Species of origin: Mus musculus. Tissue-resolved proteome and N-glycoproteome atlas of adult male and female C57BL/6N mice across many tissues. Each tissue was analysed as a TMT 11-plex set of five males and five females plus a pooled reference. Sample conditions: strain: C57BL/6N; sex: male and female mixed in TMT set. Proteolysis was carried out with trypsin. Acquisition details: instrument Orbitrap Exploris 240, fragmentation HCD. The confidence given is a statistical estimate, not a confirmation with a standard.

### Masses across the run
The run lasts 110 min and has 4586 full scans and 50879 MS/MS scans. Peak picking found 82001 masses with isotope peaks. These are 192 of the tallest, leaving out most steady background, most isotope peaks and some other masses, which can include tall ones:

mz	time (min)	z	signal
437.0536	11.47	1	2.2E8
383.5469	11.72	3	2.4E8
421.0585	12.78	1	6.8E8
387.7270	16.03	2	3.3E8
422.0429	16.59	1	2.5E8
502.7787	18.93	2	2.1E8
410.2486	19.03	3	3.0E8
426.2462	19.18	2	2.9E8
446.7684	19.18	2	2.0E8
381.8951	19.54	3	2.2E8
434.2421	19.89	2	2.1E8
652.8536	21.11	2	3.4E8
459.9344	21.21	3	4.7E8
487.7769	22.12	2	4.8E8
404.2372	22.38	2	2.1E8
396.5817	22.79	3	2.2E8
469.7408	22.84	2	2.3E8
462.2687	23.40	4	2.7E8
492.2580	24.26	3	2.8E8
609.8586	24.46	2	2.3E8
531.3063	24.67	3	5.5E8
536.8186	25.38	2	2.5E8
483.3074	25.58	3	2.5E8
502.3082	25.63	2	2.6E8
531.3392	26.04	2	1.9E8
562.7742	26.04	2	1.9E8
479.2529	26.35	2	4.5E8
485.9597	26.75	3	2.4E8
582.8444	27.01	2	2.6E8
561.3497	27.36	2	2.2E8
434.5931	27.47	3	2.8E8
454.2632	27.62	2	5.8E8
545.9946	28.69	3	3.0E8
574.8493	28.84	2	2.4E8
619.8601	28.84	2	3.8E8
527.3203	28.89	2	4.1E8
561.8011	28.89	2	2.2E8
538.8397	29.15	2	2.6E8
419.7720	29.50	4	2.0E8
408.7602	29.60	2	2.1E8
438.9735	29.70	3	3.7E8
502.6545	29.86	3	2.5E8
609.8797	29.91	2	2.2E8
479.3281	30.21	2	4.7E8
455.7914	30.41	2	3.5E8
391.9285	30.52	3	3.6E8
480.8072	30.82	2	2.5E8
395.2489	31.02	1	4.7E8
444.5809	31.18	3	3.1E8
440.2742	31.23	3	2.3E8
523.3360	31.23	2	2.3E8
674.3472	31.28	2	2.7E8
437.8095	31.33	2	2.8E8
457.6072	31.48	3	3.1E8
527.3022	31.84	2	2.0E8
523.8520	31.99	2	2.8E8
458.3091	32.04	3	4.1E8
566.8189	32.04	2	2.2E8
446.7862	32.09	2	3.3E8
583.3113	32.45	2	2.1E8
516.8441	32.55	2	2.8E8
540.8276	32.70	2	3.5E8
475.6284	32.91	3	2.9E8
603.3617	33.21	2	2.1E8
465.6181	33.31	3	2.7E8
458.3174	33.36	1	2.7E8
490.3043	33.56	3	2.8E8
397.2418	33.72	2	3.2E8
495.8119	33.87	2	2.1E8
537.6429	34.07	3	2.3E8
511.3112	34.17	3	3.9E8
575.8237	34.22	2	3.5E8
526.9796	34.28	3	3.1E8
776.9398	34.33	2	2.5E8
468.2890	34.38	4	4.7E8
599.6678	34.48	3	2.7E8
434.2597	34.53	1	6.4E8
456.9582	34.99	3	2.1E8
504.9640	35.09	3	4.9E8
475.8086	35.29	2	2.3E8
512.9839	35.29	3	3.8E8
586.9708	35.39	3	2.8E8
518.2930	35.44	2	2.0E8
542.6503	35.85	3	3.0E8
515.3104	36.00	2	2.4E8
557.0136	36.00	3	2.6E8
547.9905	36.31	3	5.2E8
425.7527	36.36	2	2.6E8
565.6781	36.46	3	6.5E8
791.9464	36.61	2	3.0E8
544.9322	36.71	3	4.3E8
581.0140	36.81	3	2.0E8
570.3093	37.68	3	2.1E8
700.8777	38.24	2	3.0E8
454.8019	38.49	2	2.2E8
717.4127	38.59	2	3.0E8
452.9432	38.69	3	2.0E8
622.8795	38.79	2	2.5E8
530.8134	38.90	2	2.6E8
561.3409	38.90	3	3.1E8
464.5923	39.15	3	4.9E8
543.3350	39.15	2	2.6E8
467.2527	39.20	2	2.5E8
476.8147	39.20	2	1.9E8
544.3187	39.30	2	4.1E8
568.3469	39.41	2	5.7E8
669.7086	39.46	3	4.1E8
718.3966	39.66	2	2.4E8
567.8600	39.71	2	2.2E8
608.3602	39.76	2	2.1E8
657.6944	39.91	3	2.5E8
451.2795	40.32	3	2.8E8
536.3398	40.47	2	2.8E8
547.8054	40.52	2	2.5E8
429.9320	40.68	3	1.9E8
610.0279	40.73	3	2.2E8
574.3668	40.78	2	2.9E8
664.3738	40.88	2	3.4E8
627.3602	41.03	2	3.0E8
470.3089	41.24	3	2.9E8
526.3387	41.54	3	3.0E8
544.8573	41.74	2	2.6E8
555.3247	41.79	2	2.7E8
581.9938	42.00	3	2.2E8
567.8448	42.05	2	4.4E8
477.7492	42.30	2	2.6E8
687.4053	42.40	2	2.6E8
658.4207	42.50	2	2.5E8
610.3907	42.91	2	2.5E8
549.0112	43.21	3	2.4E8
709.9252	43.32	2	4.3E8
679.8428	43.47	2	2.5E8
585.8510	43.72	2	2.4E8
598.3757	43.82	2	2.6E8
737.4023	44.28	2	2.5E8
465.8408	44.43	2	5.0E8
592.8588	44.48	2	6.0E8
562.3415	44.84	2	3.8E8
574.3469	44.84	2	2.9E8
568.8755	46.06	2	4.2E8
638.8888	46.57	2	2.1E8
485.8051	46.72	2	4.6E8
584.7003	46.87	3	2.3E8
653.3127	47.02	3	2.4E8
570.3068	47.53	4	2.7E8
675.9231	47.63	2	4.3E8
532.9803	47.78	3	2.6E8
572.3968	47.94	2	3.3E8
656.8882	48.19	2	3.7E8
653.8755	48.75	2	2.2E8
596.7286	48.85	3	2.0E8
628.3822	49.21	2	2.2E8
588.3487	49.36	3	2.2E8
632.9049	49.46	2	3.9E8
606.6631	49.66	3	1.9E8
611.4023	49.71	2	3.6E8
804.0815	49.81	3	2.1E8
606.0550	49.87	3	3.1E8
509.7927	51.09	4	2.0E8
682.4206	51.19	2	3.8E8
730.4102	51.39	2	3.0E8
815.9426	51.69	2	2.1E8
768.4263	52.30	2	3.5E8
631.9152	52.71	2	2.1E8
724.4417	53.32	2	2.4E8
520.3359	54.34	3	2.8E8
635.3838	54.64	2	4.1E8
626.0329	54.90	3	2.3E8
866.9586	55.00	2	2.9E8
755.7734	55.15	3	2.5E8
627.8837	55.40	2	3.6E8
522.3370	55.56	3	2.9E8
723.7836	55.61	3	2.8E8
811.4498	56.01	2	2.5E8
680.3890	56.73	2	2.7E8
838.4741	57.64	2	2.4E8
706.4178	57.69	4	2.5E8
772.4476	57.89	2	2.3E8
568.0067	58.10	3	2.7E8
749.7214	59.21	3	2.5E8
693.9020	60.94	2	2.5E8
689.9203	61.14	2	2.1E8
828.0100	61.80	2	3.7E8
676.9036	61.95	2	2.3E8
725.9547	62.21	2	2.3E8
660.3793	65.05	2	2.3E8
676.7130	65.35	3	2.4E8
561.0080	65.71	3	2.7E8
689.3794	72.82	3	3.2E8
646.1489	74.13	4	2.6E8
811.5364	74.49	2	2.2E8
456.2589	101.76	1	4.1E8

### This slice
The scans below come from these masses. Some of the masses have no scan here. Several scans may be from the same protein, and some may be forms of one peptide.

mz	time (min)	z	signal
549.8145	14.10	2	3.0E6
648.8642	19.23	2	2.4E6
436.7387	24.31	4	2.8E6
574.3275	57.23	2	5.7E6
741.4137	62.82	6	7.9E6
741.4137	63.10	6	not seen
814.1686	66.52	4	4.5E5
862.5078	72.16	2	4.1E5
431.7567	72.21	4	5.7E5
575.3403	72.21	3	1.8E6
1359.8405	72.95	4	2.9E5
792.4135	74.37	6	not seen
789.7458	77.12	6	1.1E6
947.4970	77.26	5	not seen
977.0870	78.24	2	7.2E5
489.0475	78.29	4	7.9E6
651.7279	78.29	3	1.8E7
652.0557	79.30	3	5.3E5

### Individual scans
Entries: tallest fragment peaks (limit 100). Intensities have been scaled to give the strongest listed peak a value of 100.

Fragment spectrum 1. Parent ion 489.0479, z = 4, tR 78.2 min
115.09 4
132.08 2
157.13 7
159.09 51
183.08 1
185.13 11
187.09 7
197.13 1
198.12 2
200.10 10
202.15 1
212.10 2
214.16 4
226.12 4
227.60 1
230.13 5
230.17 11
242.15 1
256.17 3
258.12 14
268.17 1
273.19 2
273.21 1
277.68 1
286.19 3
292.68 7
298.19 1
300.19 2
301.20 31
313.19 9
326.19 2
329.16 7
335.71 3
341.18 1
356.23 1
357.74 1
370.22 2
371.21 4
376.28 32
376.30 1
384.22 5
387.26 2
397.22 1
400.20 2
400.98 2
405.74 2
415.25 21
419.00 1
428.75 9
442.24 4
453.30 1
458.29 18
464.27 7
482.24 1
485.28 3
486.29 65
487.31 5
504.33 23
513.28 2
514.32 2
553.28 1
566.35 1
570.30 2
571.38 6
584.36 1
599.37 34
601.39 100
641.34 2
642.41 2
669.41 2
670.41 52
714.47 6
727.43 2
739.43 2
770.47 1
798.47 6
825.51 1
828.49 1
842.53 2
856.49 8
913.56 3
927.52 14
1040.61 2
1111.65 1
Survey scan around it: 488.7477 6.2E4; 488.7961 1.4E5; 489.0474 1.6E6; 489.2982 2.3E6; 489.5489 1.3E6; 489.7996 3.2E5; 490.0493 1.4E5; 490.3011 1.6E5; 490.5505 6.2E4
Peak assignments: 376.28 = y1 | 504.33 = y2 | 601.39 = y3 | 301.20 = y3^2+ | 714.47 = y4 | 357.74 = y4^2+ | 842.53 = y5 | 913.56 = y6 | 415.25 = b2 | 486.29 = b3 | 599.37 = b4 | 670.41 = b5 | 856.49 = b6 | 927.52 = b7 | 1040.61 = b8 | 1111.65 = b9 | 487.31 = y2-NH3 | 584.36 = y3-NH3 | 292.68 = y3-NH3^2+ | 825.51 = y5-NH3 | 273.21 = a1 | 387.26 = a2 | 458.29 = a3 | 571.38 = a4 | 642.41 = a5 | 828.49 = a6 | 157.13 = internal AI-CO | 185.13 = internal AI | 198.12 = internal PQ-CO | 200.10 = internal AQ | 214.16 = internal QI-CO | 226.12 = internal PQ | 230.13 = internal AW-CO | 242.15 = internal QI | 256.17 = internal AIA | 258.12 = internal AW | 313.19 = internal LAQ | 329.16 = internal AWA | 371.21 = internal IAW | 384.22 = internal ALAQ | 442.24 = internal AIAW | 159.09 = imm W | 230.17 = intact tag
ID: (tmt)-ANAIAWALAQIPQK(tmt)
Estimated confidence: confident, 99%

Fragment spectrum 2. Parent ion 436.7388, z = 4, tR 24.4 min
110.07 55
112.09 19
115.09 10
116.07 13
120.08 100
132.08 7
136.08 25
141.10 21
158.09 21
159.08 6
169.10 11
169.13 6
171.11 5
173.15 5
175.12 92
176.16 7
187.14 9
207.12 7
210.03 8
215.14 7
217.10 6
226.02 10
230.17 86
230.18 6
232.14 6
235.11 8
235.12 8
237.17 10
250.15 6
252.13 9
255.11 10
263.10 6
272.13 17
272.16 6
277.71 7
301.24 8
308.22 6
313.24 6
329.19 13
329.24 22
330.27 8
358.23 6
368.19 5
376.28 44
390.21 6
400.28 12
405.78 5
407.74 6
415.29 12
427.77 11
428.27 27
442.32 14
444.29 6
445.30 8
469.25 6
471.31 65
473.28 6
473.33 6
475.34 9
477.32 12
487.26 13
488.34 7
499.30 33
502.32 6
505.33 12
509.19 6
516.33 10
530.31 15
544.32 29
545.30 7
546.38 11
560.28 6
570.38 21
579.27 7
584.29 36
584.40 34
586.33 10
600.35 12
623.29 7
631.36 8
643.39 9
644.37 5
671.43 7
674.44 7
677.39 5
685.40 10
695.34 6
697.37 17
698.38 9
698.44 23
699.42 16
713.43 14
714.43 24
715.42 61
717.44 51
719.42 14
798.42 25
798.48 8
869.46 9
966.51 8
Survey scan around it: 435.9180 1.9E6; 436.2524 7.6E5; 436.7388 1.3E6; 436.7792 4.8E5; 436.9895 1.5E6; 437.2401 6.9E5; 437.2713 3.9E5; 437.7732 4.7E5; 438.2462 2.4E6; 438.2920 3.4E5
Peak assignments: 175.12 = y1 | 390.21 = y3 | 584.29 = y5 | 697.37 = y6 | 798.42 = y7 | 869.46 = y8 | 966.51 = y9 | 263.10 = b2 | 677.39 = b4 | 158.09 = y1-NH3 | 235.11 = a2 | 272.16 = internal TLG | 516.33 = internal GK(tmt)T | 530.31 = internal DGK(tmt) | 631.36 = internal DGK(tmt)T | 110.07 = imm H | 112.09 = imm R-NH3 | 120.08 = imm F | 230.17 = intact tag
ID: FDGK(tmt)TPATLGHNTR
Estimated confidence: confident, 99%

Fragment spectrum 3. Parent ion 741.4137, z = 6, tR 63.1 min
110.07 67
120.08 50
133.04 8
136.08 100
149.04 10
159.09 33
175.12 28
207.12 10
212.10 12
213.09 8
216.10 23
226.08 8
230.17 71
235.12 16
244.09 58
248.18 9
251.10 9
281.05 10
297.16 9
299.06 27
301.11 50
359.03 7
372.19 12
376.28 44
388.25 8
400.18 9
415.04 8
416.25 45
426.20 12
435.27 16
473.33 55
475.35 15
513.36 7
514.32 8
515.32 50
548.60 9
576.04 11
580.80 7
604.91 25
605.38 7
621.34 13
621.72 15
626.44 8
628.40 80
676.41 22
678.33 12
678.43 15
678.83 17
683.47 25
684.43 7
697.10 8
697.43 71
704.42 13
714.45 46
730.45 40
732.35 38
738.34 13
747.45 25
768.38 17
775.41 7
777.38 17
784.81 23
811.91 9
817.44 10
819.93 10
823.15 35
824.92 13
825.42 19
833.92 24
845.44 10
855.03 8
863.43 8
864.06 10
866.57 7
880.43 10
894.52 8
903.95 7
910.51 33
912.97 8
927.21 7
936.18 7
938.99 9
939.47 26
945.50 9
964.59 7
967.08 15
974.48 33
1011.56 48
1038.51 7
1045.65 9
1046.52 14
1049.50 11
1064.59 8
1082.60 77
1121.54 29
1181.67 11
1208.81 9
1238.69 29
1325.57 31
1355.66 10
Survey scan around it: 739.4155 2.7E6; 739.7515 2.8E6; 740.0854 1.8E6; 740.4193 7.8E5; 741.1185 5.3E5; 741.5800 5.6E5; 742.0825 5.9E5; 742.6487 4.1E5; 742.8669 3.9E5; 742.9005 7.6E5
Peak assignments: 376.28 = y1 | 473.33 = y2 | 683.47 = y4 | 1208.81 = y7 | 604.91 = y7^2+ | 576.04 = y9^3+ | 621.72 = y10^3+ | 678.43 = y12^3+ | 1045.65 = y13^2+ | 697.43 = y13^3+ | 730.45 = y14^3+ | 784.81 = y15^3+ | 823.15 = y16^3+ | 732.35 = b4 | 845.44 = b5 | 974.48 = b6 | 1121.54 = b7 | 1355.66 = b9 | 678.33 = b9^2+ | 777.38 = b11^2+ | 833.92 = b12^2+ | 939.47 = b14^2+ | 1046.52 = b16^2+ | 768.38 = b11-H2O^2+ | 824.92 = b12-H2O^2+ | 817.44 = a5 | 207.12 = internal PH-CO | 212.10 = internal PN | 235.12 = internal PH | 426.20 = internal PNVD | 110.07 = imm H | 120.08 = imm F | 133.04 = imm C(cam) | 136.08 = imm Y | 159.09 = imm W | 230.17 = intact tag | 678.83 = b9^2+ iso1 | 825.42 = b12-H2O^2+ iso1
ID: (tmt)-SNWDLEFPHPTLPNVDYVGGLHC(cam)K(tmt)PAK(tmt)PLPK(tmt)
Estimated confidence: confident, 99%

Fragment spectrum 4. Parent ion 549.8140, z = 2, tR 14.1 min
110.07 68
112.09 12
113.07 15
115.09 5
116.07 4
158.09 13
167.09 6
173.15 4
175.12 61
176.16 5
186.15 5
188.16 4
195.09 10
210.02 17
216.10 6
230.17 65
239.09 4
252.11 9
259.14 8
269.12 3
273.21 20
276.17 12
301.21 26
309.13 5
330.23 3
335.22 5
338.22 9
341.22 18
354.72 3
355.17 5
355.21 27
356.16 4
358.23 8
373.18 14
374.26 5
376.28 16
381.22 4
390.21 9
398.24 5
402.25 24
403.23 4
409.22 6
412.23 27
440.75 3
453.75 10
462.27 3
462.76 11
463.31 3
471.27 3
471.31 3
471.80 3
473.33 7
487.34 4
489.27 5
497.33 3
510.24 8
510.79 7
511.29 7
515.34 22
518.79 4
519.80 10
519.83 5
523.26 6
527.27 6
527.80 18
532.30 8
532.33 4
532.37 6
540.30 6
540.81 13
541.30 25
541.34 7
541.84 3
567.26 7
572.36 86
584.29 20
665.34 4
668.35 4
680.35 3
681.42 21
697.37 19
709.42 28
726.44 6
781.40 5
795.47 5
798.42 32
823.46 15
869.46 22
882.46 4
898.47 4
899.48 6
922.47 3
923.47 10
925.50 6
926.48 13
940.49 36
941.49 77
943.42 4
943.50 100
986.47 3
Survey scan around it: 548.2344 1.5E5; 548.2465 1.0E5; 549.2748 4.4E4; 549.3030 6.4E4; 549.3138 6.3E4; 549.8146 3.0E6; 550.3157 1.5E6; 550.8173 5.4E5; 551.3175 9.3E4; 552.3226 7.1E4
Against scan 2, this peptide measures about 645.31 Da lighter. Recurring here: that scan's y1, y3, y5, y6 and y7.
Peak assignments: 175.12 = y1 | 276.17 = y2 | 390.21 = y3 | 527.27 = y4 | 584.29 = y5 | 697.37 = y6 | 798.42 = y7 | 301.21 = b1 | 402.25 = b2 | 515.34 = b3 | 572.36 = b4 | 709.42 = b5 | 355.21 = b5^2+ | 823.46 = b6 | 412.23 = b6^2+ | 462.76 = b7^2+ | 158.09 = y1-NH3 | 259.14 = y2-NH3 | 373.18 = y3-NH3 | 510.24 = y4-NH3 | 567.26 = y5-NH3 | 680.35 = y6-NH3 | 781.40 = y7-NH3 | 497.33 = b3-H2O | 403.23 = b6-H2O^2+ | 453.75 = b7-H2O^2+ | 273.21 = a1 | 374.26 = a2 | 487.34 = a3 | 681.42 = a5 | 795.47 = a6 | 540.81 = parent-H2O^2+ | 541.30 = parent-NH3^2+ | 167.09 = internal GH-CO | 195.09 = internal GH | 216.10 = internal NT | 252.11 = internal HN | 309.13 = internal GHN | 409.22 = internal TLGH | 110.07 = imm H | 112.09 = imm R-NH3 | 230.17 = intact tag
ID: (tmt)-ATLGHNTR
Estimated confidence: confident, 99%

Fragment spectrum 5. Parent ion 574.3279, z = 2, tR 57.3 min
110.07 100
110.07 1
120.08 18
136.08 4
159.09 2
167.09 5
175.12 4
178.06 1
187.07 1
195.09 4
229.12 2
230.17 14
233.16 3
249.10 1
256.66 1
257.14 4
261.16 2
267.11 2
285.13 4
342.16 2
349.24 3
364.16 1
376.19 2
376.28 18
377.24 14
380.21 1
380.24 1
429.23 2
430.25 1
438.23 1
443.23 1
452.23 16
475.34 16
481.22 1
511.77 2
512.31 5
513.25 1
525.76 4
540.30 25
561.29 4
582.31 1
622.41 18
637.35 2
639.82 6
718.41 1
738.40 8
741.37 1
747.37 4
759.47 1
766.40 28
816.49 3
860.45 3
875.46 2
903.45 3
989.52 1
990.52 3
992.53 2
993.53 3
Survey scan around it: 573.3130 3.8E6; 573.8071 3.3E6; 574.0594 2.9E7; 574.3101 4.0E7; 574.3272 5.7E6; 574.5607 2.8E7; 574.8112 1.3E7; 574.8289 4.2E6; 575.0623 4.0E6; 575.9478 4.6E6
Peak assignments: 175.12 = y1 | 718.41 = y5 | 430.25 = b2 | 561.29 = b3 | 747.37 = b4 | 860.45 = b5 | 159.09 = imm W | 230.17 = intact tag
ID: (tmt)-AEMWLIR
Estimated confidence: probable, 90%
Probably mixed in: (tmt)-FYPEHFLDAQGHFVK(tmt) (4+), giving 376.28 = y1 | 475.34 = y2 | 540.30 = b2 | 622.41 = y3 | 637.35 = b3 | 759.47 = y4 | 766.40 = b4 | 816.49 = y5 | 903.45 = b5

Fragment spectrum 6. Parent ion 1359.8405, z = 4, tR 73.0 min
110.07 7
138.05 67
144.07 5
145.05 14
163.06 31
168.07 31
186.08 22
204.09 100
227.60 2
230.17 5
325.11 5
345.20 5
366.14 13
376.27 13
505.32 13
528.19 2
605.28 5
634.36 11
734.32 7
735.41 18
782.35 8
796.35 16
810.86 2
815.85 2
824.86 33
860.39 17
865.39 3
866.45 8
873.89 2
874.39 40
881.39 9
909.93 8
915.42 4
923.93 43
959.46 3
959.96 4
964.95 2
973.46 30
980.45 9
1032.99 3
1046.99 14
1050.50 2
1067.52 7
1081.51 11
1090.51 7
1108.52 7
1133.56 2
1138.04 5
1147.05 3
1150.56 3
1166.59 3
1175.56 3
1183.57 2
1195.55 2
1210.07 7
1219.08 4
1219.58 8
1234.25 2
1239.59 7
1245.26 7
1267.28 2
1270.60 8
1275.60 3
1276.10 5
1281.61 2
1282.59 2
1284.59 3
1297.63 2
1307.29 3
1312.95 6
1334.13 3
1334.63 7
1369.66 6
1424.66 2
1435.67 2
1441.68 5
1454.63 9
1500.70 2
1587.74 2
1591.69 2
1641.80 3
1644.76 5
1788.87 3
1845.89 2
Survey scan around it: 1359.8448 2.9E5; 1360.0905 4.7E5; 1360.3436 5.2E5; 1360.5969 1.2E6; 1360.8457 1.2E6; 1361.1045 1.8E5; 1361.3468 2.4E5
Peak assignments: 376.27 = y1 | 505.32 = y2 | 634.36 = y3 | 735.41 = y4 | 866.45 = y5 | 1067.52 = y7 | 1166.59 = y8 | 1297.63 = y9 | 1441.68 = y11 | 1641.80 = y13 | 1788.87 = y14 | 345.20 = b1 | 605.28 = b3 | 734.32 = b4 | 881.39 = b5 | 980.45 = b6 | 1108.52 = b7 | 1195.55 = b8 | 1454.63 = b11 | 1591.69 = b12 | 796.35 = b12^2+ | 824.86 = b13^2+ | 874.39 = b14^2+ | 923.93 = b15^2+ | 973.46 = b16^2+ | 1046.99 = b17^2+ | 1090.51 = b18^2+ | 1147.05 = b19^2+ | 1175.56 = b20^2+ | 1219.08 = b21^2+ | 1284.59 = b22^2+ | 1334.13 = b23^2+ | 1050.50 = y7-NH3 | 1424.66 = y11-NH3 | 815.85 = b13-H2O^2+ | 865.39 = b14-H2O^2+ | 915.42 = b15-NH3^2+ | 964.95 = b16-NH3^2+ | 1081.51 = b18-H2O^2+ | 1138.04 = b19-H2O^2+ | 1210.07 = b21-H2O^2+ | 1275.60 = b22-H2O^2+ | 1276.10 = b22-NH3^2+ | 138.05 = HexNAc fragment | 144.07 = HexNAc fragment | 168.07 = HexNAc-2H2O | 186.08 = HexNAc-H2O | 204.09 = HexNAc | 366.14 = HexHexNAc | 528.19 = Hex2HexNAc | 1245.26 = Y0^3+ | 1312.95 = Y1^3+ | 110.07 = imm H | 230.17 = intact tag | 1219.58 = b21^2+ iso1 | 1334.63 = b23^2+ iso1
ID: (tmt)-DMEEFVQSSGDHGVVVFSLGSMVSN(HexNAc2Hex8)MTEEK(tmt)
Estimated confidence: probable, 90%

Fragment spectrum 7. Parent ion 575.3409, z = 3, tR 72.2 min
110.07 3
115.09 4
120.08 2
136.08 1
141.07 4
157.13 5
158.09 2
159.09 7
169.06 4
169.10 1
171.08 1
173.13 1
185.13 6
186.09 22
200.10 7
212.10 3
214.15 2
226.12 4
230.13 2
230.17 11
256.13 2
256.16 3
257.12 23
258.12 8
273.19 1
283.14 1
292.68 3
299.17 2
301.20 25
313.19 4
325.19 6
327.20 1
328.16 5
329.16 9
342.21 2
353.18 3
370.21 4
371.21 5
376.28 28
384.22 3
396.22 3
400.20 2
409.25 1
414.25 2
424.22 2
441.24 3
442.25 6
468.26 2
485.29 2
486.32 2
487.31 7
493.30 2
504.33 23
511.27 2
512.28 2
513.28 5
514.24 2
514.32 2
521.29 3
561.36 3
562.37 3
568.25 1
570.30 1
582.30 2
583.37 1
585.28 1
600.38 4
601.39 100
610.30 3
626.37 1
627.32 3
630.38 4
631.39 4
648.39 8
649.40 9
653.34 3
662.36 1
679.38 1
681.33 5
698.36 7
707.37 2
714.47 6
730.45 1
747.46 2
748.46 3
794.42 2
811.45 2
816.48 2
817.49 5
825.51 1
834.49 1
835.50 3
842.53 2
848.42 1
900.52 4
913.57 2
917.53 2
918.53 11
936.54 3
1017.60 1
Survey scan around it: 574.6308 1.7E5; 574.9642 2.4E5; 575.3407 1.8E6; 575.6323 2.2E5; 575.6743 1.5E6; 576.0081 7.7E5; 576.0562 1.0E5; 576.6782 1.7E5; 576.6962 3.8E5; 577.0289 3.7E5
Relative to scan 1, the neutral mass is about 229.16 Da lighter. Shared peaks include that scan's y1, y2, y3, y3^2+, y4, y5 and y6. Shifted by that mass: that scan's b2 to 186.09, b3 to 257.12, b4 to 370.21, b5 to 441.24, b6 to 627.32.
Peak assignments: 376.28 = y1 | 504.33 = y2 | 601.39 = y3 | 301.20 = y3^2+ | 714.47 = y4 | 842.53 = y5 | 913.57 = y6 | 186.09 = b2 | 257.12 = b3 | 370.21 = b4 | 441.24 = b5 | 627.32 = b6 | 698.36 = b7 | 811.45 = b8 | 486.32 = y2-H2O | 487.31 = y2-NH3 | 583.37 = y3-H2O | 292.68 = y3-NH3^2+ | 825.51 = y5-NH3 | 169.06 = b2-NH3 | 353.18 = b4-NH3 | 424.22 = b5-NH3 | 610.30 = b6-NH3 | 681.33 = b7-NH3 | 794.42 = b8-NH3 | 158.09 = a2 | 342.21 = a4 | 157.13 = internal AI-CO | 185.13 = internal AI | 200.10 = internal AQ | 226.12 = internal PQ | 230.13 = internal AW-CO | 256.16 = internal AIA | 258.12 = internal AW | 299.17 = internal NAI | 313.19 = internal LAQ | 329.16 = internal AWA | 371.21 = internal IAW | 384.22 = internal ALAQ | 442.25 = internal AIAW | 159.09 = imm W | 230.17 = intact tag
ID: ANAIAWALAQIPQK(tmt)
Estimated confidence: confident, 99%

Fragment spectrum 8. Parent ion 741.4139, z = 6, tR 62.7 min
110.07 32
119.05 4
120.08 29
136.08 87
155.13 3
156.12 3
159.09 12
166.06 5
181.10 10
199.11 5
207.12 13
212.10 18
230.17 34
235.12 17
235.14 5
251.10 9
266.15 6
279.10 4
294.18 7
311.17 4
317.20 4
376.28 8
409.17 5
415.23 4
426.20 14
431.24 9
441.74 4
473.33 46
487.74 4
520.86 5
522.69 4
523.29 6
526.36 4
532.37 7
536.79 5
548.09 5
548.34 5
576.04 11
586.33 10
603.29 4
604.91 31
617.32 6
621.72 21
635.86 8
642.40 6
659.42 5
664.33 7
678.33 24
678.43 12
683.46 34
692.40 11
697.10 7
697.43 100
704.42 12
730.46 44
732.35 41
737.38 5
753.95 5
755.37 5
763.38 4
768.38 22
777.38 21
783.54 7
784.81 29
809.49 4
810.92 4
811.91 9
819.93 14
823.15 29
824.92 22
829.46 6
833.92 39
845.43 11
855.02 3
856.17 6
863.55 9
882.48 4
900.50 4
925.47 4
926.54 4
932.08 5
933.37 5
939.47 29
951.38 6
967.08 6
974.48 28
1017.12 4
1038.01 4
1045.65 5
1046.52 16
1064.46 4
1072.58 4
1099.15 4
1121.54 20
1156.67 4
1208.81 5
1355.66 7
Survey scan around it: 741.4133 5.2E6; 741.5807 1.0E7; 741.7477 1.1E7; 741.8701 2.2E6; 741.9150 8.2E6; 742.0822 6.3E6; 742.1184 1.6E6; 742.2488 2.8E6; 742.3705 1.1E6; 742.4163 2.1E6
The same precursor as scan 3 and at about the same time. The peaks in common include scan 3's y9^3+, y10^3+, y12^3+, y13^2+, y13^3+, y14^3+, y15^3+ and y16^3+.
Peak assignments: 376.28 = y1 | 473.33 = y2 | 683.46 = y4 | 520.86 = y5^2+ | 1208.81 = y7 | 604.91 = y7^2+ | 783.54 = y8^2+ | 522.69 = y8^3+ | 863.55 = y9^2+ | 576.04 = y9^3+ | 932.08 = y10^2+ | 621.72 = y10^3+ | 659.42 = y11^3+ | 678.43 = y12^3+ | 1045.65 = y13^2+ | 697.43 = y13^3+ | 730.46 = y14^3+ | 784.81 = y15^3+ | 823.15 = y16^3+ | 856.17 = y17^3+ | 926.54 = y19^3+ | 317.20 = b1 | 431.24 = b2 | 617.32 = b3 | 732.35 = b4 | 845.43 = b5 | 974.48 = b6 | 1121.54 = b7 | 1355.66 = b9 | 678.33 = b9^2+ | 777.38 = b11^2+ | 833.92 = b12^2+ | 939.47 = b14^2+ | 1046.52 = b16^2+ | 768.38 = b11-H2O^2+ | 824.92 = b12-H2O^2+ | 1038.01 = b16-NH3^2+ | 181.10 = internal PT-H2O | 199.11 = internal PT | 207.12 = internal PH-CO | 212.10 = internal PN | 235.12 = internal PH | 251.10 = internal DY-CO | 279.10 = internal DY | 311.17 = internal PNV | 426.20 = internal PNVD | 523.29 = internal PTLPN | 526.36 = internal K(tmt)PA | 110.07 = imm H | 120.08 = imm F | 136.08 = imm Y | 159.09 = imm W | 230.17 = intact tag
ID: (tmt)-SNWDLEFPHPTLPNVDYVGGLHC(cam)K(tmt)PAK(tmt)PLPK(tmt)
Estimated confidence: confident, 99%

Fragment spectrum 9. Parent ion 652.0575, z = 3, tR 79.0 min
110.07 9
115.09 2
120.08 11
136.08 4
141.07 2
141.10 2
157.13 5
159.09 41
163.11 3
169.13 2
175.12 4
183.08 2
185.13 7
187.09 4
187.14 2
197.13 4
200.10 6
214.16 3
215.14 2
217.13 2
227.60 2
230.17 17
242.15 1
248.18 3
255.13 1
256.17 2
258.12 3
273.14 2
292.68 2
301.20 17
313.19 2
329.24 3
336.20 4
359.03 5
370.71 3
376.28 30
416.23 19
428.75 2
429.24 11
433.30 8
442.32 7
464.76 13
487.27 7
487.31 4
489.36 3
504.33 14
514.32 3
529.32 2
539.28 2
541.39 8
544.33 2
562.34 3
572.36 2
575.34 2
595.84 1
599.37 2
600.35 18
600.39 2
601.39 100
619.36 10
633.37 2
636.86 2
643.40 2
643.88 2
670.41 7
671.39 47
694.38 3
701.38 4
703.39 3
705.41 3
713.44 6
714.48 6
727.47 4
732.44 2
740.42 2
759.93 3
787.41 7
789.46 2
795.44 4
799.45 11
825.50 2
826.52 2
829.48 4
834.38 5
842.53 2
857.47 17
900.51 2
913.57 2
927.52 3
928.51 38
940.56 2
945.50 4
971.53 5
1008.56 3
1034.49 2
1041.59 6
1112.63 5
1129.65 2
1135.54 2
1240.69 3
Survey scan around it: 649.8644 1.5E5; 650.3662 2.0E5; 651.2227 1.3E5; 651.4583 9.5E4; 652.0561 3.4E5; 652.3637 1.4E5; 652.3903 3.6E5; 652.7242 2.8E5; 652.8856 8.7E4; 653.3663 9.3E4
Relative to scan 1, this peptide measures about 0.99 Da heavier. Shared peaks include that scan's y1, y2, y3, y3^2+, y4, y5 and y6. Shifted by that mass: scan 1's b2 to 416.23, b3 to 487.27, b4 to 600.35, b5 to 671.39, b6 to 857.47.
Peak assignments: 376.28 = y1 | 504.33 = y2 | 601.39 = y3 | 301.20 = y3^2+ | 714.48 = y4 | 842.53 = y5 | 913.57 = y6 | 416.23 = b2 | 487.27 = b3 | 600.35 = b4 | 671.39 = b5 | 857.47 = b6 | 928.51 = b7 | 1041.59 = b8 | 1112.63 = b9 | 1240.69 = b10 | 487.31 = y2-NH3 | 292.68 = y3-NH3^2+ | 825.50 = y5-NH3 | 572.36 = a4 | 643.40 = a5 | 829.48 = a6 | 900.51 = a7 | 157.13 = internal AI-CO | 185.13 = internal AI | 200.10 = internal AQ | 214.16 = internal QI-CO | 242.15 = internal QI | 256.17 = internal AIA | 258.12 = internal AW | 313.19 = internal LAQ | 159.09 = imm W | 230.17 = intact tag
ID: (tmt)-AN(deam)AIAWALAQIPQK(tmt)
Estimated confidence: confident, 98%

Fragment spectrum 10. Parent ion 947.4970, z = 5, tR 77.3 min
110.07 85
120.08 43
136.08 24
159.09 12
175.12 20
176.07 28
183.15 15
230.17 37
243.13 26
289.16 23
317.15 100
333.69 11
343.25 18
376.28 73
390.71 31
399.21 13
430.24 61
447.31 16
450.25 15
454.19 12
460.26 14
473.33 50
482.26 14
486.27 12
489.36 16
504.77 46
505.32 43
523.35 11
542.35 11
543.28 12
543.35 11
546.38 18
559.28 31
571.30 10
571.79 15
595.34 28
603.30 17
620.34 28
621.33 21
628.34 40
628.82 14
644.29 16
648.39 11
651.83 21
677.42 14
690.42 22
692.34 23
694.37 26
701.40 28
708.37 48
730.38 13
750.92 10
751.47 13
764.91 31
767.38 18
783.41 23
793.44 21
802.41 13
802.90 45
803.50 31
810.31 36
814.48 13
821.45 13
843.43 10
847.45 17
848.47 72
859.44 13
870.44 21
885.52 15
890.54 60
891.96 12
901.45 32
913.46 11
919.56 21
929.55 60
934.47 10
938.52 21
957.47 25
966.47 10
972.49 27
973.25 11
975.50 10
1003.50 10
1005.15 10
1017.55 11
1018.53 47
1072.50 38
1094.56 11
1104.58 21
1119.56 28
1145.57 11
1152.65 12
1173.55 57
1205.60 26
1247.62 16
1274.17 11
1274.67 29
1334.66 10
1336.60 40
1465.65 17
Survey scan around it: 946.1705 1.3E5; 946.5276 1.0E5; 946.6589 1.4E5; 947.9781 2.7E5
Peak assignments: 376.28 = y1 | 447.31 = y2 | 546.38 = y3 | 677.42 = y4 | 814.48 = y5 | 885.52 = y6 | 913.46 = y14^2+ | 1018.53 = y16^2+ | 1274.17 = y21^2+ | 648.39 = b4 | 450.25 = b7^2+ | 571.30 = b10^2+ | 802.41 = b14^2+ | 843.43 = b22^3+ | 802.90 = y12-NH3^2+ | 110.07 = imm H | 120.08 = imm F | 136.08 = imm Y | 230.17 = intact tag | 1274.67 = y21^2+ iso1
ID: (tmt)-AFVTHGGANGVYEAIYHGIPMIGIPLFGEQHDNIAHMVAK(tmt)
Estimated confidence: probable, 90%

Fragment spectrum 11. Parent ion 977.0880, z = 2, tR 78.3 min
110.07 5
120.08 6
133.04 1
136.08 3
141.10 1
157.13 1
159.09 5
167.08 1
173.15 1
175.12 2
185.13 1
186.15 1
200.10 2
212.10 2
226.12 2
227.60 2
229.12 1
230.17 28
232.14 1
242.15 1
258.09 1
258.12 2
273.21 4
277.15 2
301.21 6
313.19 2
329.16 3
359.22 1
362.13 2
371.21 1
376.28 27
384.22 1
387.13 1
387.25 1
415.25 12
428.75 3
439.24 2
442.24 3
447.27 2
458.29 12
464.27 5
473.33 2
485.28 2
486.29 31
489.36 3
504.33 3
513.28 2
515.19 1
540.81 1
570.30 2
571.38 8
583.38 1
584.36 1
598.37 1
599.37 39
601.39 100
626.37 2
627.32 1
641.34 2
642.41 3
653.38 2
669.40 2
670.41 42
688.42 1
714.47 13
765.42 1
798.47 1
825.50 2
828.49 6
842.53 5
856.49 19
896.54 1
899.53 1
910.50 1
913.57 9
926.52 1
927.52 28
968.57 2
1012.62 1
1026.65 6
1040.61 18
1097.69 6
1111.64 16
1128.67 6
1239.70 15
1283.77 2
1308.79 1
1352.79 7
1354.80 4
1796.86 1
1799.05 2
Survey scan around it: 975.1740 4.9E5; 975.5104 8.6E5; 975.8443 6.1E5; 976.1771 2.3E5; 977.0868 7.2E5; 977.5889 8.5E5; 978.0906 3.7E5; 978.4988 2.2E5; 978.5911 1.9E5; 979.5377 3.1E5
The same neutral mass as scan 1, in a different charge state and at about the same time. Shared peaks include scan 1's b8, b9, y1, y2, y3, y4, y5 and y6.
Peak assignments: 376.28 = y1 | 504.33 = y2 | 601.39 = y3 | 714.47 = y4 | 842.53 = y5 | 913.57 = y6 | 1026.65 = y7 | 1097.69 = y8 | 1283.77 = y9 | 1354.80 = y10 | 301.21 = b1 | 415.25 = b2 | 486.29 = b3 | 599.37 = b4 | 670.41 = b5 | 856.49 = b6 | 927.52 = b7 | 1040.61 = b8 | 1111.64 = b9 | 1239.70 = b10 | 1352.79 = b11 | 583.38 = y3-H2O | 584.36 = y3-NH3 | 825.50 = y5-NH3 | 896.54 = y6-NH3 | 653.38 = b5-NH3 | 910.50 = b7-NH3 | 273.21 = a1 | 387.25 = a2 | 458.29 = a3 | 571.38 = a4 | 642.41 = a5 | 828.49 = a6 | 899.53 = a7 | 1012.62 = a8 | 968.57 = parent-NH3^2+ | 157.13 = internal AI-CO | 185.13 = internal AI | 200.10 = internal AQ | 226.12 = internal PQ | 242.15 = internal QI | 258.12 = internal AW | 313.19 = internal LAQ | 329.16 = internal AWA | 371.21 = internal IAW | 384.22 = internal ALAQ | 442.24 = internal AIAW | 159.09 = imm W | 230.17 = intact tag
ID: (tmt)-ANAIAWALAQIPQK(tmt)
Estimated confidence: confident, 99%

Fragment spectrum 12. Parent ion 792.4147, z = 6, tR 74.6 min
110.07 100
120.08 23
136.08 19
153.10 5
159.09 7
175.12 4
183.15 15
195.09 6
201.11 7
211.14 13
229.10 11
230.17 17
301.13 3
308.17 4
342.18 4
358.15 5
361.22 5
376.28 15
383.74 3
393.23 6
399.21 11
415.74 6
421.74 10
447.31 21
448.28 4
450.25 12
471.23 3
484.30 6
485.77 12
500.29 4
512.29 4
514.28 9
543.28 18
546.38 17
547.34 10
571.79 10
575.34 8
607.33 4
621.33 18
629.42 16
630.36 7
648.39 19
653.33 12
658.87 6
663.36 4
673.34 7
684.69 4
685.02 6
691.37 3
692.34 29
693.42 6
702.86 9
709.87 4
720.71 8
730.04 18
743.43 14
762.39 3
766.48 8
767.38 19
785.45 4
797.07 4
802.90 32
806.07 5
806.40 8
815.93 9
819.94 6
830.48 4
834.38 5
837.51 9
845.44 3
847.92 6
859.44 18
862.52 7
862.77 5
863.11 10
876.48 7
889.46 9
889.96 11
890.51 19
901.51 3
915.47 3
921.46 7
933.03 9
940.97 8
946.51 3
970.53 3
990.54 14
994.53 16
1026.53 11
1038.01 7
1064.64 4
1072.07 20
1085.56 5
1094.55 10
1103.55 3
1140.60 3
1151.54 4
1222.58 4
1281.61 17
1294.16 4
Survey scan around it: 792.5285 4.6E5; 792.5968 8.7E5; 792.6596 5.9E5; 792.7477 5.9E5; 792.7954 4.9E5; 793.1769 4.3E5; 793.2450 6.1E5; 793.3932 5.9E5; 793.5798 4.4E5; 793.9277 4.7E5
Compared with scan 10, this peptide measures about 16.00 Da heavier. The peaks in common include scan 10's b4, b7^2+, y1, y2 and y3. Shifted by that mass, divided by the ion's charge: that scan's y4 to 693.42, y5 to 830.48, y6 to 901.51, y14^2+ to 921.46, y16^2+ to 1026.53.
Peak assignments: 376.28 = y1 | 447.31 = y2 | 546.38 = y3 | 693.42 = y4 | 830.48 = y5 | 415.74 = y5^2+ | 901.51 = y6 | 847.92 = y13^2+ | 921.46 = y14^2+ | 1026.53 = y16^2+ | 684.69 = y16^3+ | 448.28 = b2 | 547.34 = b3 | 648.39 = b4 | 785.45 = b5 | 393.23 = b5^2+ | 421.74 = b6^2+ | 450.25 = b7^2+ | 970.53 = b8 | 485.77 = b8^2+ | 629.42 = y4-CH4SO | 766.48 = y5-CH4SO | 383.74 = y5-CH4SO^2+ | 837.51 = y6-CH4SO | 1064.64 = y8-CH4SO | 815.93 = y13-CH4SO^2+ | 889.46 = y14-CH4SO^2+ | 994.53 = y16-CH4SO^2+ | 308.17 = internal HGI | 342.18 = internal IPM | 358.15 = internal YHG | 399.21 = internal GIPM | 471.23 = internal IYHG | 512.29 = internal PMIGI | 110.07 = imm H | 120.08 = imm F | 136.08 = imm Y | 230.17 = intact tag | 685.02 = y16^3+ iso1 | 889.96 = y14-CH4SO^2+ iso1
ID: (tmt)-AFVTHGGANGVYEAIYHGIPMIGIPLFGEQHDNIAHM(ox)VAK(tmt)
Estimated confidence: probable, 90%

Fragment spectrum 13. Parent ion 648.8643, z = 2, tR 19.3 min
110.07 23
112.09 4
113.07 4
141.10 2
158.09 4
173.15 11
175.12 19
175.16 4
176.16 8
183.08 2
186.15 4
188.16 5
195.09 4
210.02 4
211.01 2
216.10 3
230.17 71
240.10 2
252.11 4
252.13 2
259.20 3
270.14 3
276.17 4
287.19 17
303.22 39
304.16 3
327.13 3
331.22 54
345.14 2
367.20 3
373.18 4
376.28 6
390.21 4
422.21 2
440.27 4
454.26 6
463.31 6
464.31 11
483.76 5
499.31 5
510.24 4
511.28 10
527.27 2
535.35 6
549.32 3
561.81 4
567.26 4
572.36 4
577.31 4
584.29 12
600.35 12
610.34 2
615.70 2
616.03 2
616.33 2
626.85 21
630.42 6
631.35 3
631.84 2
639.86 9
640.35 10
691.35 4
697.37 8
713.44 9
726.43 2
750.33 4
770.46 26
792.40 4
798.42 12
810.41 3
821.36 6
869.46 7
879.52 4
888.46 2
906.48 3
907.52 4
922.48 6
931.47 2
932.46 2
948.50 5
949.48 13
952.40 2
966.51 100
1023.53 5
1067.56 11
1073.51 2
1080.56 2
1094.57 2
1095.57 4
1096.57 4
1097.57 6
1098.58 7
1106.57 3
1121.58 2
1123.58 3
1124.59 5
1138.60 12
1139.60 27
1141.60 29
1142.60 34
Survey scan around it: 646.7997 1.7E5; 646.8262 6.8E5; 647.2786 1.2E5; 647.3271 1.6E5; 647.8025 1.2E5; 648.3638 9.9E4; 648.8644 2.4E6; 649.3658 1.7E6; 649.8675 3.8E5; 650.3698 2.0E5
Compared with scan 4, this peptide measures about 198.10 Da heavier. The peaks in common include scan 4's y1, y2, y3, y4, y5, y6 and y7. Moved by the same mass: that scan's b1 to 499.31 (b3 here), b2 to 600.35 (b4 here), b3 to 713.44 (b5 here), b4 to 770.46 (b6 here), b5 to 907.52 (b7 here).
Peak assignments: 175.12 = y1 | 276.17 = y2 | 390.21 = y3 | 527.27 = y4 | 584.29 = y5 | 697.37 = y6 | 798.42 = y7 | 869.46 = y8 | 966.51 = y9 | 483.76 = y9^2+ | 331.22 = b1 | 499.31 = b3 | 600.35 = b4 | 713.44 = b5 | 770.46 = b6 | 907.52 = b7 | 454.26 = b7^2+ | 511.28 = b8^2+ | 561.81 = b9^2+ | 158.09 = y1-NH3 | 373.18 = y3-NH3 | 510.24 = y4-NH3 | 567.26 = y5-NH3 | 948.50 = y9-H2O | 949.48 = y9-NH3 | 303.22 = a1 | 572.36 = a4 | 879.52 = a7 | 639.86 = parent-H2O^2+ | 640.35 = parent-NH3^2+ | 195.09 = internal GH | 216.10 = internal NT | 252.11 = internal HN | 252.13 = internal PAT-H2O | 270.14 = internal PAT | 422.21 = internal LGHN | 577.31 = internal PATLGH | 110.07 = imm H | 112.09 = imm R-NH3 | 230.17 = intact tag
ID: (tmt)-TPATLGHNTR
Estimated confidence: confident, 99%

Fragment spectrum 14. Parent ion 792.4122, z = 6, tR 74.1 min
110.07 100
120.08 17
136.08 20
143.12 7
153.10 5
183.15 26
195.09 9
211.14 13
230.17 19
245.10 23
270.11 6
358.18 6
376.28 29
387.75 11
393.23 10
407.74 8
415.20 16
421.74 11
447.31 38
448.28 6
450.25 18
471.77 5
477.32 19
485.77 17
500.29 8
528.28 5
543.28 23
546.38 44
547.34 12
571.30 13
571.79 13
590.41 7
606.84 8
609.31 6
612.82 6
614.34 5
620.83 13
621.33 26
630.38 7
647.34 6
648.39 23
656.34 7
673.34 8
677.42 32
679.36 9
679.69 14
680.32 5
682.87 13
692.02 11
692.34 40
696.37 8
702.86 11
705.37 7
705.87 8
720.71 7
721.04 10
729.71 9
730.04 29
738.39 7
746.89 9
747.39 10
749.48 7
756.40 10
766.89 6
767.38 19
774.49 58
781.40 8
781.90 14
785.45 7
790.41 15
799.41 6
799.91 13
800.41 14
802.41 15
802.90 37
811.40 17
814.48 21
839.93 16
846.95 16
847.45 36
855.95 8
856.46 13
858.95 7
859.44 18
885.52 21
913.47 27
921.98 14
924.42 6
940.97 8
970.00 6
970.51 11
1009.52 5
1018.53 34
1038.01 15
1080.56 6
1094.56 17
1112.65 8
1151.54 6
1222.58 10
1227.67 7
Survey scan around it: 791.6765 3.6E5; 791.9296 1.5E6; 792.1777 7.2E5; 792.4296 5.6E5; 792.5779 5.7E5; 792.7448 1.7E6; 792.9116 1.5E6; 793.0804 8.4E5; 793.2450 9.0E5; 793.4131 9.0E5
Same precursor as scan 12. A modification may sit on another residue here, which would move the fragments between the two sites. Shared peaks include that scan's b5, b5^2+, b6^2+, b7^2+, b8^2+, y1, y2 and y3.
Peak assignments: 376.28 = y1 | 447.31 = y2 | 546.38 = y3 | 677.42 = y4 | 814.48 = y5 | 407.74 = y5^2+ | 885.52 = y6 | 1112.65 = y8 | 1227.67 = y9 | 614.34 = y9^2+ | 682.87 = y10^2+ | 746.89 = y11^2+ | 839.93 = y13^2+ | 913.47 = y14^2+ | 609.31 = y14^3+ | 970.00 = y15^2+ | 1018.53 = y16^2+ | 679.36 = y16^3+ | 448.28 = b2 | 547.34 = b3 | 648.39 = b4 | 785.45 = b5 | 393.23 = b5^2+ | 421.74 = b6^2+ | 450.25 = b7^2+ | 485.77 = b8^2+ | 571.30 = b10^2+ | 620.83 = b11^2+ | 766.89 = b13^2+ | 802.41 = b14^2+ | 858.95 = b15^2+ | 692.02 = b18^3+ | 729.71 = b19^3+ | 738.39 = y11-NH3^2+ | 802.90 = y12-NH3^2+ | 1009.52 = y16-H2O^2+ | 630.38 = b4-H2O | 183.15 = internal IP-CO | 195.09 = internal HG | 211.14 = internal IP | 245.10 = internal PM(ox) | 358.18 = internal IPM(ox) | 415.20 = internal GIPM(ox) | 528.28 = internal PM(ox)IGI | 110.07 = imm H | 120.08 = imm F | 136.08 = imm Y | 230.17 = intact tag | 679.69 = y16^3+ iso1 | 747.39 = y11^2+ iso1 | 970.51 = y15^2+ iso1
ID: (tmt)-AFVTHGGANGVYEAIYHGIPM(ox)IGIPLFGEQHDNIAHMVAK(tmt)
Estimated confidence: confident, 99%

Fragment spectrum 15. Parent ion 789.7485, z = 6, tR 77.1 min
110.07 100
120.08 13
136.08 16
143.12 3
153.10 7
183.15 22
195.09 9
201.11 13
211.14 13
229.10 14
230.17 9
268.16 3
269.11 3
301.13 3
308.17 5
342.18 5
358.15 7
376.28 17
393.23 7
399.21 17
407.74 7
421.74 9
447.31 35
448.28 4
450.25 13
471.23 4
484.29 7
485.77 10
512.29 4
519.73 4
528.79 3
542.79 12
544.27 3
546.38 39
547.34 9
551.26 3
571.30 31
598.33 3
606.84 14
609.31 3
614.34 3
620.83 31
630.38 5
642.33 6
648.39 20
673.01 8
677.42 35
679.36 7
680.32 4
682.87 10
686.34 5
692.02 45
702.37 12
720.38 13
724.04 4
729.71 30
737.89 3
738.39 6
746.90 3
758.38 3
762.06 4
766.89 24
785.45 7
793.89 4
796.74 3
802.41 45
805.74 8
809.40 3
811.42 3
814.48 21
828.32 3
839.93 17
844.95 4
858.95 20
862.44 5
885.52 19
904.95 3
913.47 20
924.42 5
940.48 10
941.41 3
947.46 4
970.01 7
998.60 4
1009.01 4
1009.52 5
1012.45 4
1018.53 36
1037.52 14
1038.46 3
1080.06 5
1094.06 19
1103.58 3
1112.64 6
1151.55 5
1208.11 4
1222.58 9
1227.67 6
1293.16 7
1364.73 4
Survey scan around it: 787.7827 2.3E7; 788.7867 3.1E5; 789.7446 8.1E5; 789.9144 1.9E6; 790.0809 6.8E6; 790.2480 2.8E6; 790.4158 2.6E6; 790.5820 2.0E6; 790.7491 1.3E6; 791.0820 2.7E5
Same neutral mass as scan 10, at another charge and at about the same time. Recurring here: that scan's y1, y2, y3, y4, y5, y6, y14^2+ and y16^2+.
Peak assignments: 376.28 = y1 | 447.31 = y2 | 546.38 = y3 | 677.42 = y4 | 814.48 = y5 | 407.74 = y5^2+ | 885.52 = y6 | 998.60 = y7 | 1112.64 = y8 | 1227.67 = y9 | 614.34 = y9^2+ | 1364.73 = y10 | 682.87 = y10^2+ | 746.90 = y11^2+ | 811.42 = y12^2+ | 839.93 = y13^2+ | 913.47 = y14^2+ | 609.31 = y14^3+ | 970.01 = y15^2+ | 1018.53 = y16^2+ | 679.36 = y16^3+ | 1103.58 = y18^2+ | 448.28 = b2 | 547.34 = b3 | 648.39 = b4 | 785.45 = b5 | 393.23 = b5^2+ | 421.74 = b6^2+ | 450.25 = b7^2+ | 485.77 = b8^2+ | 542.79 = b9^2+ | 571.30 = b10^2+ | 620.83 = b11^2+ | 702.37 = b12^2+ | 766.89 = b13^2+ | 802.41 = b14^2+ | 858.95 = b15^2+ | 940.48 = b16^2+ | 1009.01 = b17^2+ | 673.01 = b17^3+ | 1037.52 = b18^2+ | 692.02 = b18^3+ | 1094.06 = b19^2+ | 729.71 = b19^3+ | 762.06 = b20^3+ | 1208.11 = b21^2+ | 805.74 = b21^3+ | 1293.16 = b23^2+ | 862.44 = b23^3+ | 737.89 = y11-H2O^2+ | 738.39 = y11-NH3^2+ | 904.95 = y14-NH3^2+ | 630.38 = b4-H2O | 758.38 = b13-NH3^2+ | 793.89 = b14-NH3^2+ | 183.15 = internal IP-CO | 195.09 = internal HG | 201.11 = internal PM-CO | 211.14 = internal IP | 229.10 = internal PM | 268.16 = internal GIP | 269.11 = internal HM | 301.13 = internal YH | 308.17 = internal HGI | 342.18 = internal IPM | 358.15 = internal YHG | 399.21 = internal GIPM | 471.23 = internal IYHG | 512.29 = internal PMIGI | 544.27 = internal PLFGE | 110.07 = imm H | 120.08 = imm F | 136.08 = imm Y | 230.17 = intact tag | 1009.52 = b17^2+ iso1
ID: (tmt)-AFVTHGGANGVYEAIYHGIPMIGIPLFGEQHDNIAHMVAK(tmt)
Estimated confidence: confident, 99%

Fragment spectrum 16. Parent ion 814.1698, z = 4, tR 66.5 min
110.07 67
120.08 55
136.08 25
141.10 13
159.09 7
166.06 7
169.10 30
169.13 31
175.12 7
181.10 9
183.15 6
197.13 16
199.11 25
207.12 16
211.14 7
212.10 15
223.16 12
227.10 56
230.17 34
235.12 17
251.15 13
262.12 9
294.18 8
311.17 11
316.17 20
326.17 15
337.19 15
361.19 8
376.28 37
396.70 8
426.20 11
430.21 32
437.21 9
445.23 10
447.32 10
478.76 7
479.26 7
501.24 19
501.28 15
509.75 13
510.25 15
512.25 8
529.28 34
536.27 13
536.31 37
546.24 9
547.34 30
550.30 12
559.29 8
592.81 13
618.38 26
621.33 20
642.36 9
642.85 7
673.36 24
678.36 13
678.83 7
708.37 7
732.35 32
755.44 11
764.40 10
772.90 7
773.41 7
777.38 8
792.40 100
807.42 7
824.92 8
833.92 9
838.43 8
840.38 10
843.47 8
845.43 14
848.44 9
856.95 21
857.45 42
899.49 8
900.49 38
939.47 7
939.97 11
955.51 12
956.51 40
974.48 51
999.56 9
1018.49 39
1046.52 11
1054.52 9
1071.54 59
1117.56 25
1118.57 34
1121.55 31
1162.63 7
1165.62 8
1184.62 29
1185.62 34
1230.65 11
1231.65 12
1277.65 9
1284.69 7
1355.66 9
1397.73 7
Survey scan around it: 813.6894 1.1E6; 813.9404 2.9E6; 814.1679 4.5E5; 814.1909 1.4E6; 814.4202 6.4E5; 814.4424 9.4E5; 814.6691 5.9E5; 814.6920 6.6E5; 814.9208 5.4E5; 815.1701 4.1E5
Compared with scan 3, this peptide measures about 1189.79 Da lighter. The peaks in common include scan 3's b6, b7, b9, b11^2+, b12^2+, b14^2+, b16^2+ and y1.
Peak assignments: 376.28 = y1 | 536.31 = y2 | 673.36 = y3 | 337.19 = y3^2+ | 843.47 = y5 | 900.49 = y6 | 999.56 = y7 | 1162.63 = y8 | 1277.65 = y9 | 732.35 = b4 | 845.43 = b5 | 974.48 = b6 | 1121.55 = b7 | 1355.66 = b9 | 777.38 = b11^2+ | 833.92 = b12^2+ | 939.47 = b14^2+ | 1046.52 = b16^2+ | 824.92 = b12-H2O^2+ | 311.17 = internal PNV | 426.20 = internal PNVD | 110.07 = imm H | 120.08 = imm F | 136.08 = imm Y | 159.09 = imm W | 230.17 = intact tag | 939.97 = b14^2+ iso1
ID: (tmt)-SNWDLEFPHPTLPNVDYVGGLHC(cam)K(tmt)
Estimated confidence: confident, 99%

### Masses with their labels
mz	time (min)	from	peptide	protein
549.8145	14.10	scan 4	(tmt)-ATLGHNTR	Ugt2b17
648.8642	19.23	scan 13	(tmt)-TPATLGHNTR	Ugt2b17
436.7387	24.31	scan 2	FDGK(tmt)TPATLGHNTR	Ugt2b17
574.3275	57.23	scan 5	(tmt)-AEMWLIR	Ugt2b17
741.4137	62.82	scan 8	(tmt)-SNWDLEFPHPTLPNVDYVGGLHC(cam)K(tmt)PAK(tmt)PLPK(tmt)	Ugt2b17
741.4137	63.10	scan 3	(tmt)-SNWDLEFPHPTLPNVDYVGGLHC(cam)K(tmt)PAK(tmt)PLPK(tmt)	Ugt2b17
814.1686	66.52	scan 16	(tmt)-SNWDLEFPHPTLPNVDYVGGLHC(cam)K(tmt)	Ugt2b17
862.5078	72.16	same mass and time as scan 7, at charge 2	ANAIAWALAQIPQK(tmt)	Ugt2b17
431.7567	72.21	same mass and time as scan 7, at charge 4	ANAIAWALAQIPQK(tmt)	Ugt2b17
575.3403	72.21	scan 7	ANAIAWALAQIPQK(tmt)	Ugt2b17
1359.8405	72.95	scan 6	(tmt)-DMEEFVQSSGDHGVVVFSLGSMVSN(HexNAc2Hex8)MTEEK(tmt)	Ugt2b17
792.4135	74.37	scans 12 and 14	(tmt)-AFVTHGGANGVYEAIYHGIPM(ox)IGIPLFGEQHDNIAHMVAK(tmt)	Ugt2b17
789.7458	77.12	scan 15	(tmt)-AFVTHGGANGVYEAIYHGIPMIGIPLFGEQHDNIAHMVAK(tmt)	Ugt2b17
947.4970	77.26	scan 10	(tmt)-AFVTHGGANGVYEAIYHGIPMIGIPLFGEQHDNIAHMVAK(tmt)	Ugt2b17
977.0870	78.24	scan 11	(tmt)-ANAIAWALAQIPQK(tmt)	Ugt2b17
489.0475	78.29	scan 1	(tmt)-ANAIAWALAQIPQK(tmt)	Ugt2b17
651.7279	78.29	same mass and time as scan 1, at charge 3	(tmt)-ANAIAWALAQIPQK(tmt)	Ugt2b17
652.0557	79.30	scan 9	(tmt)-AN(deam)AIAWALAQIPQK(tmt)	Ugt2b17

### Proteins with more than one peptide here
- Scans 1, 2, 3, 4, 5, 6, 7, 8, 9, 10, 11, 12, 13, 14, 15 and 16: 9 peptides of UDP-glucuronosyltransferase 2B17 (Ugt2b17, P17717). These scans cover residues 254-335, 340-353 and 371-410 of its 530 residues.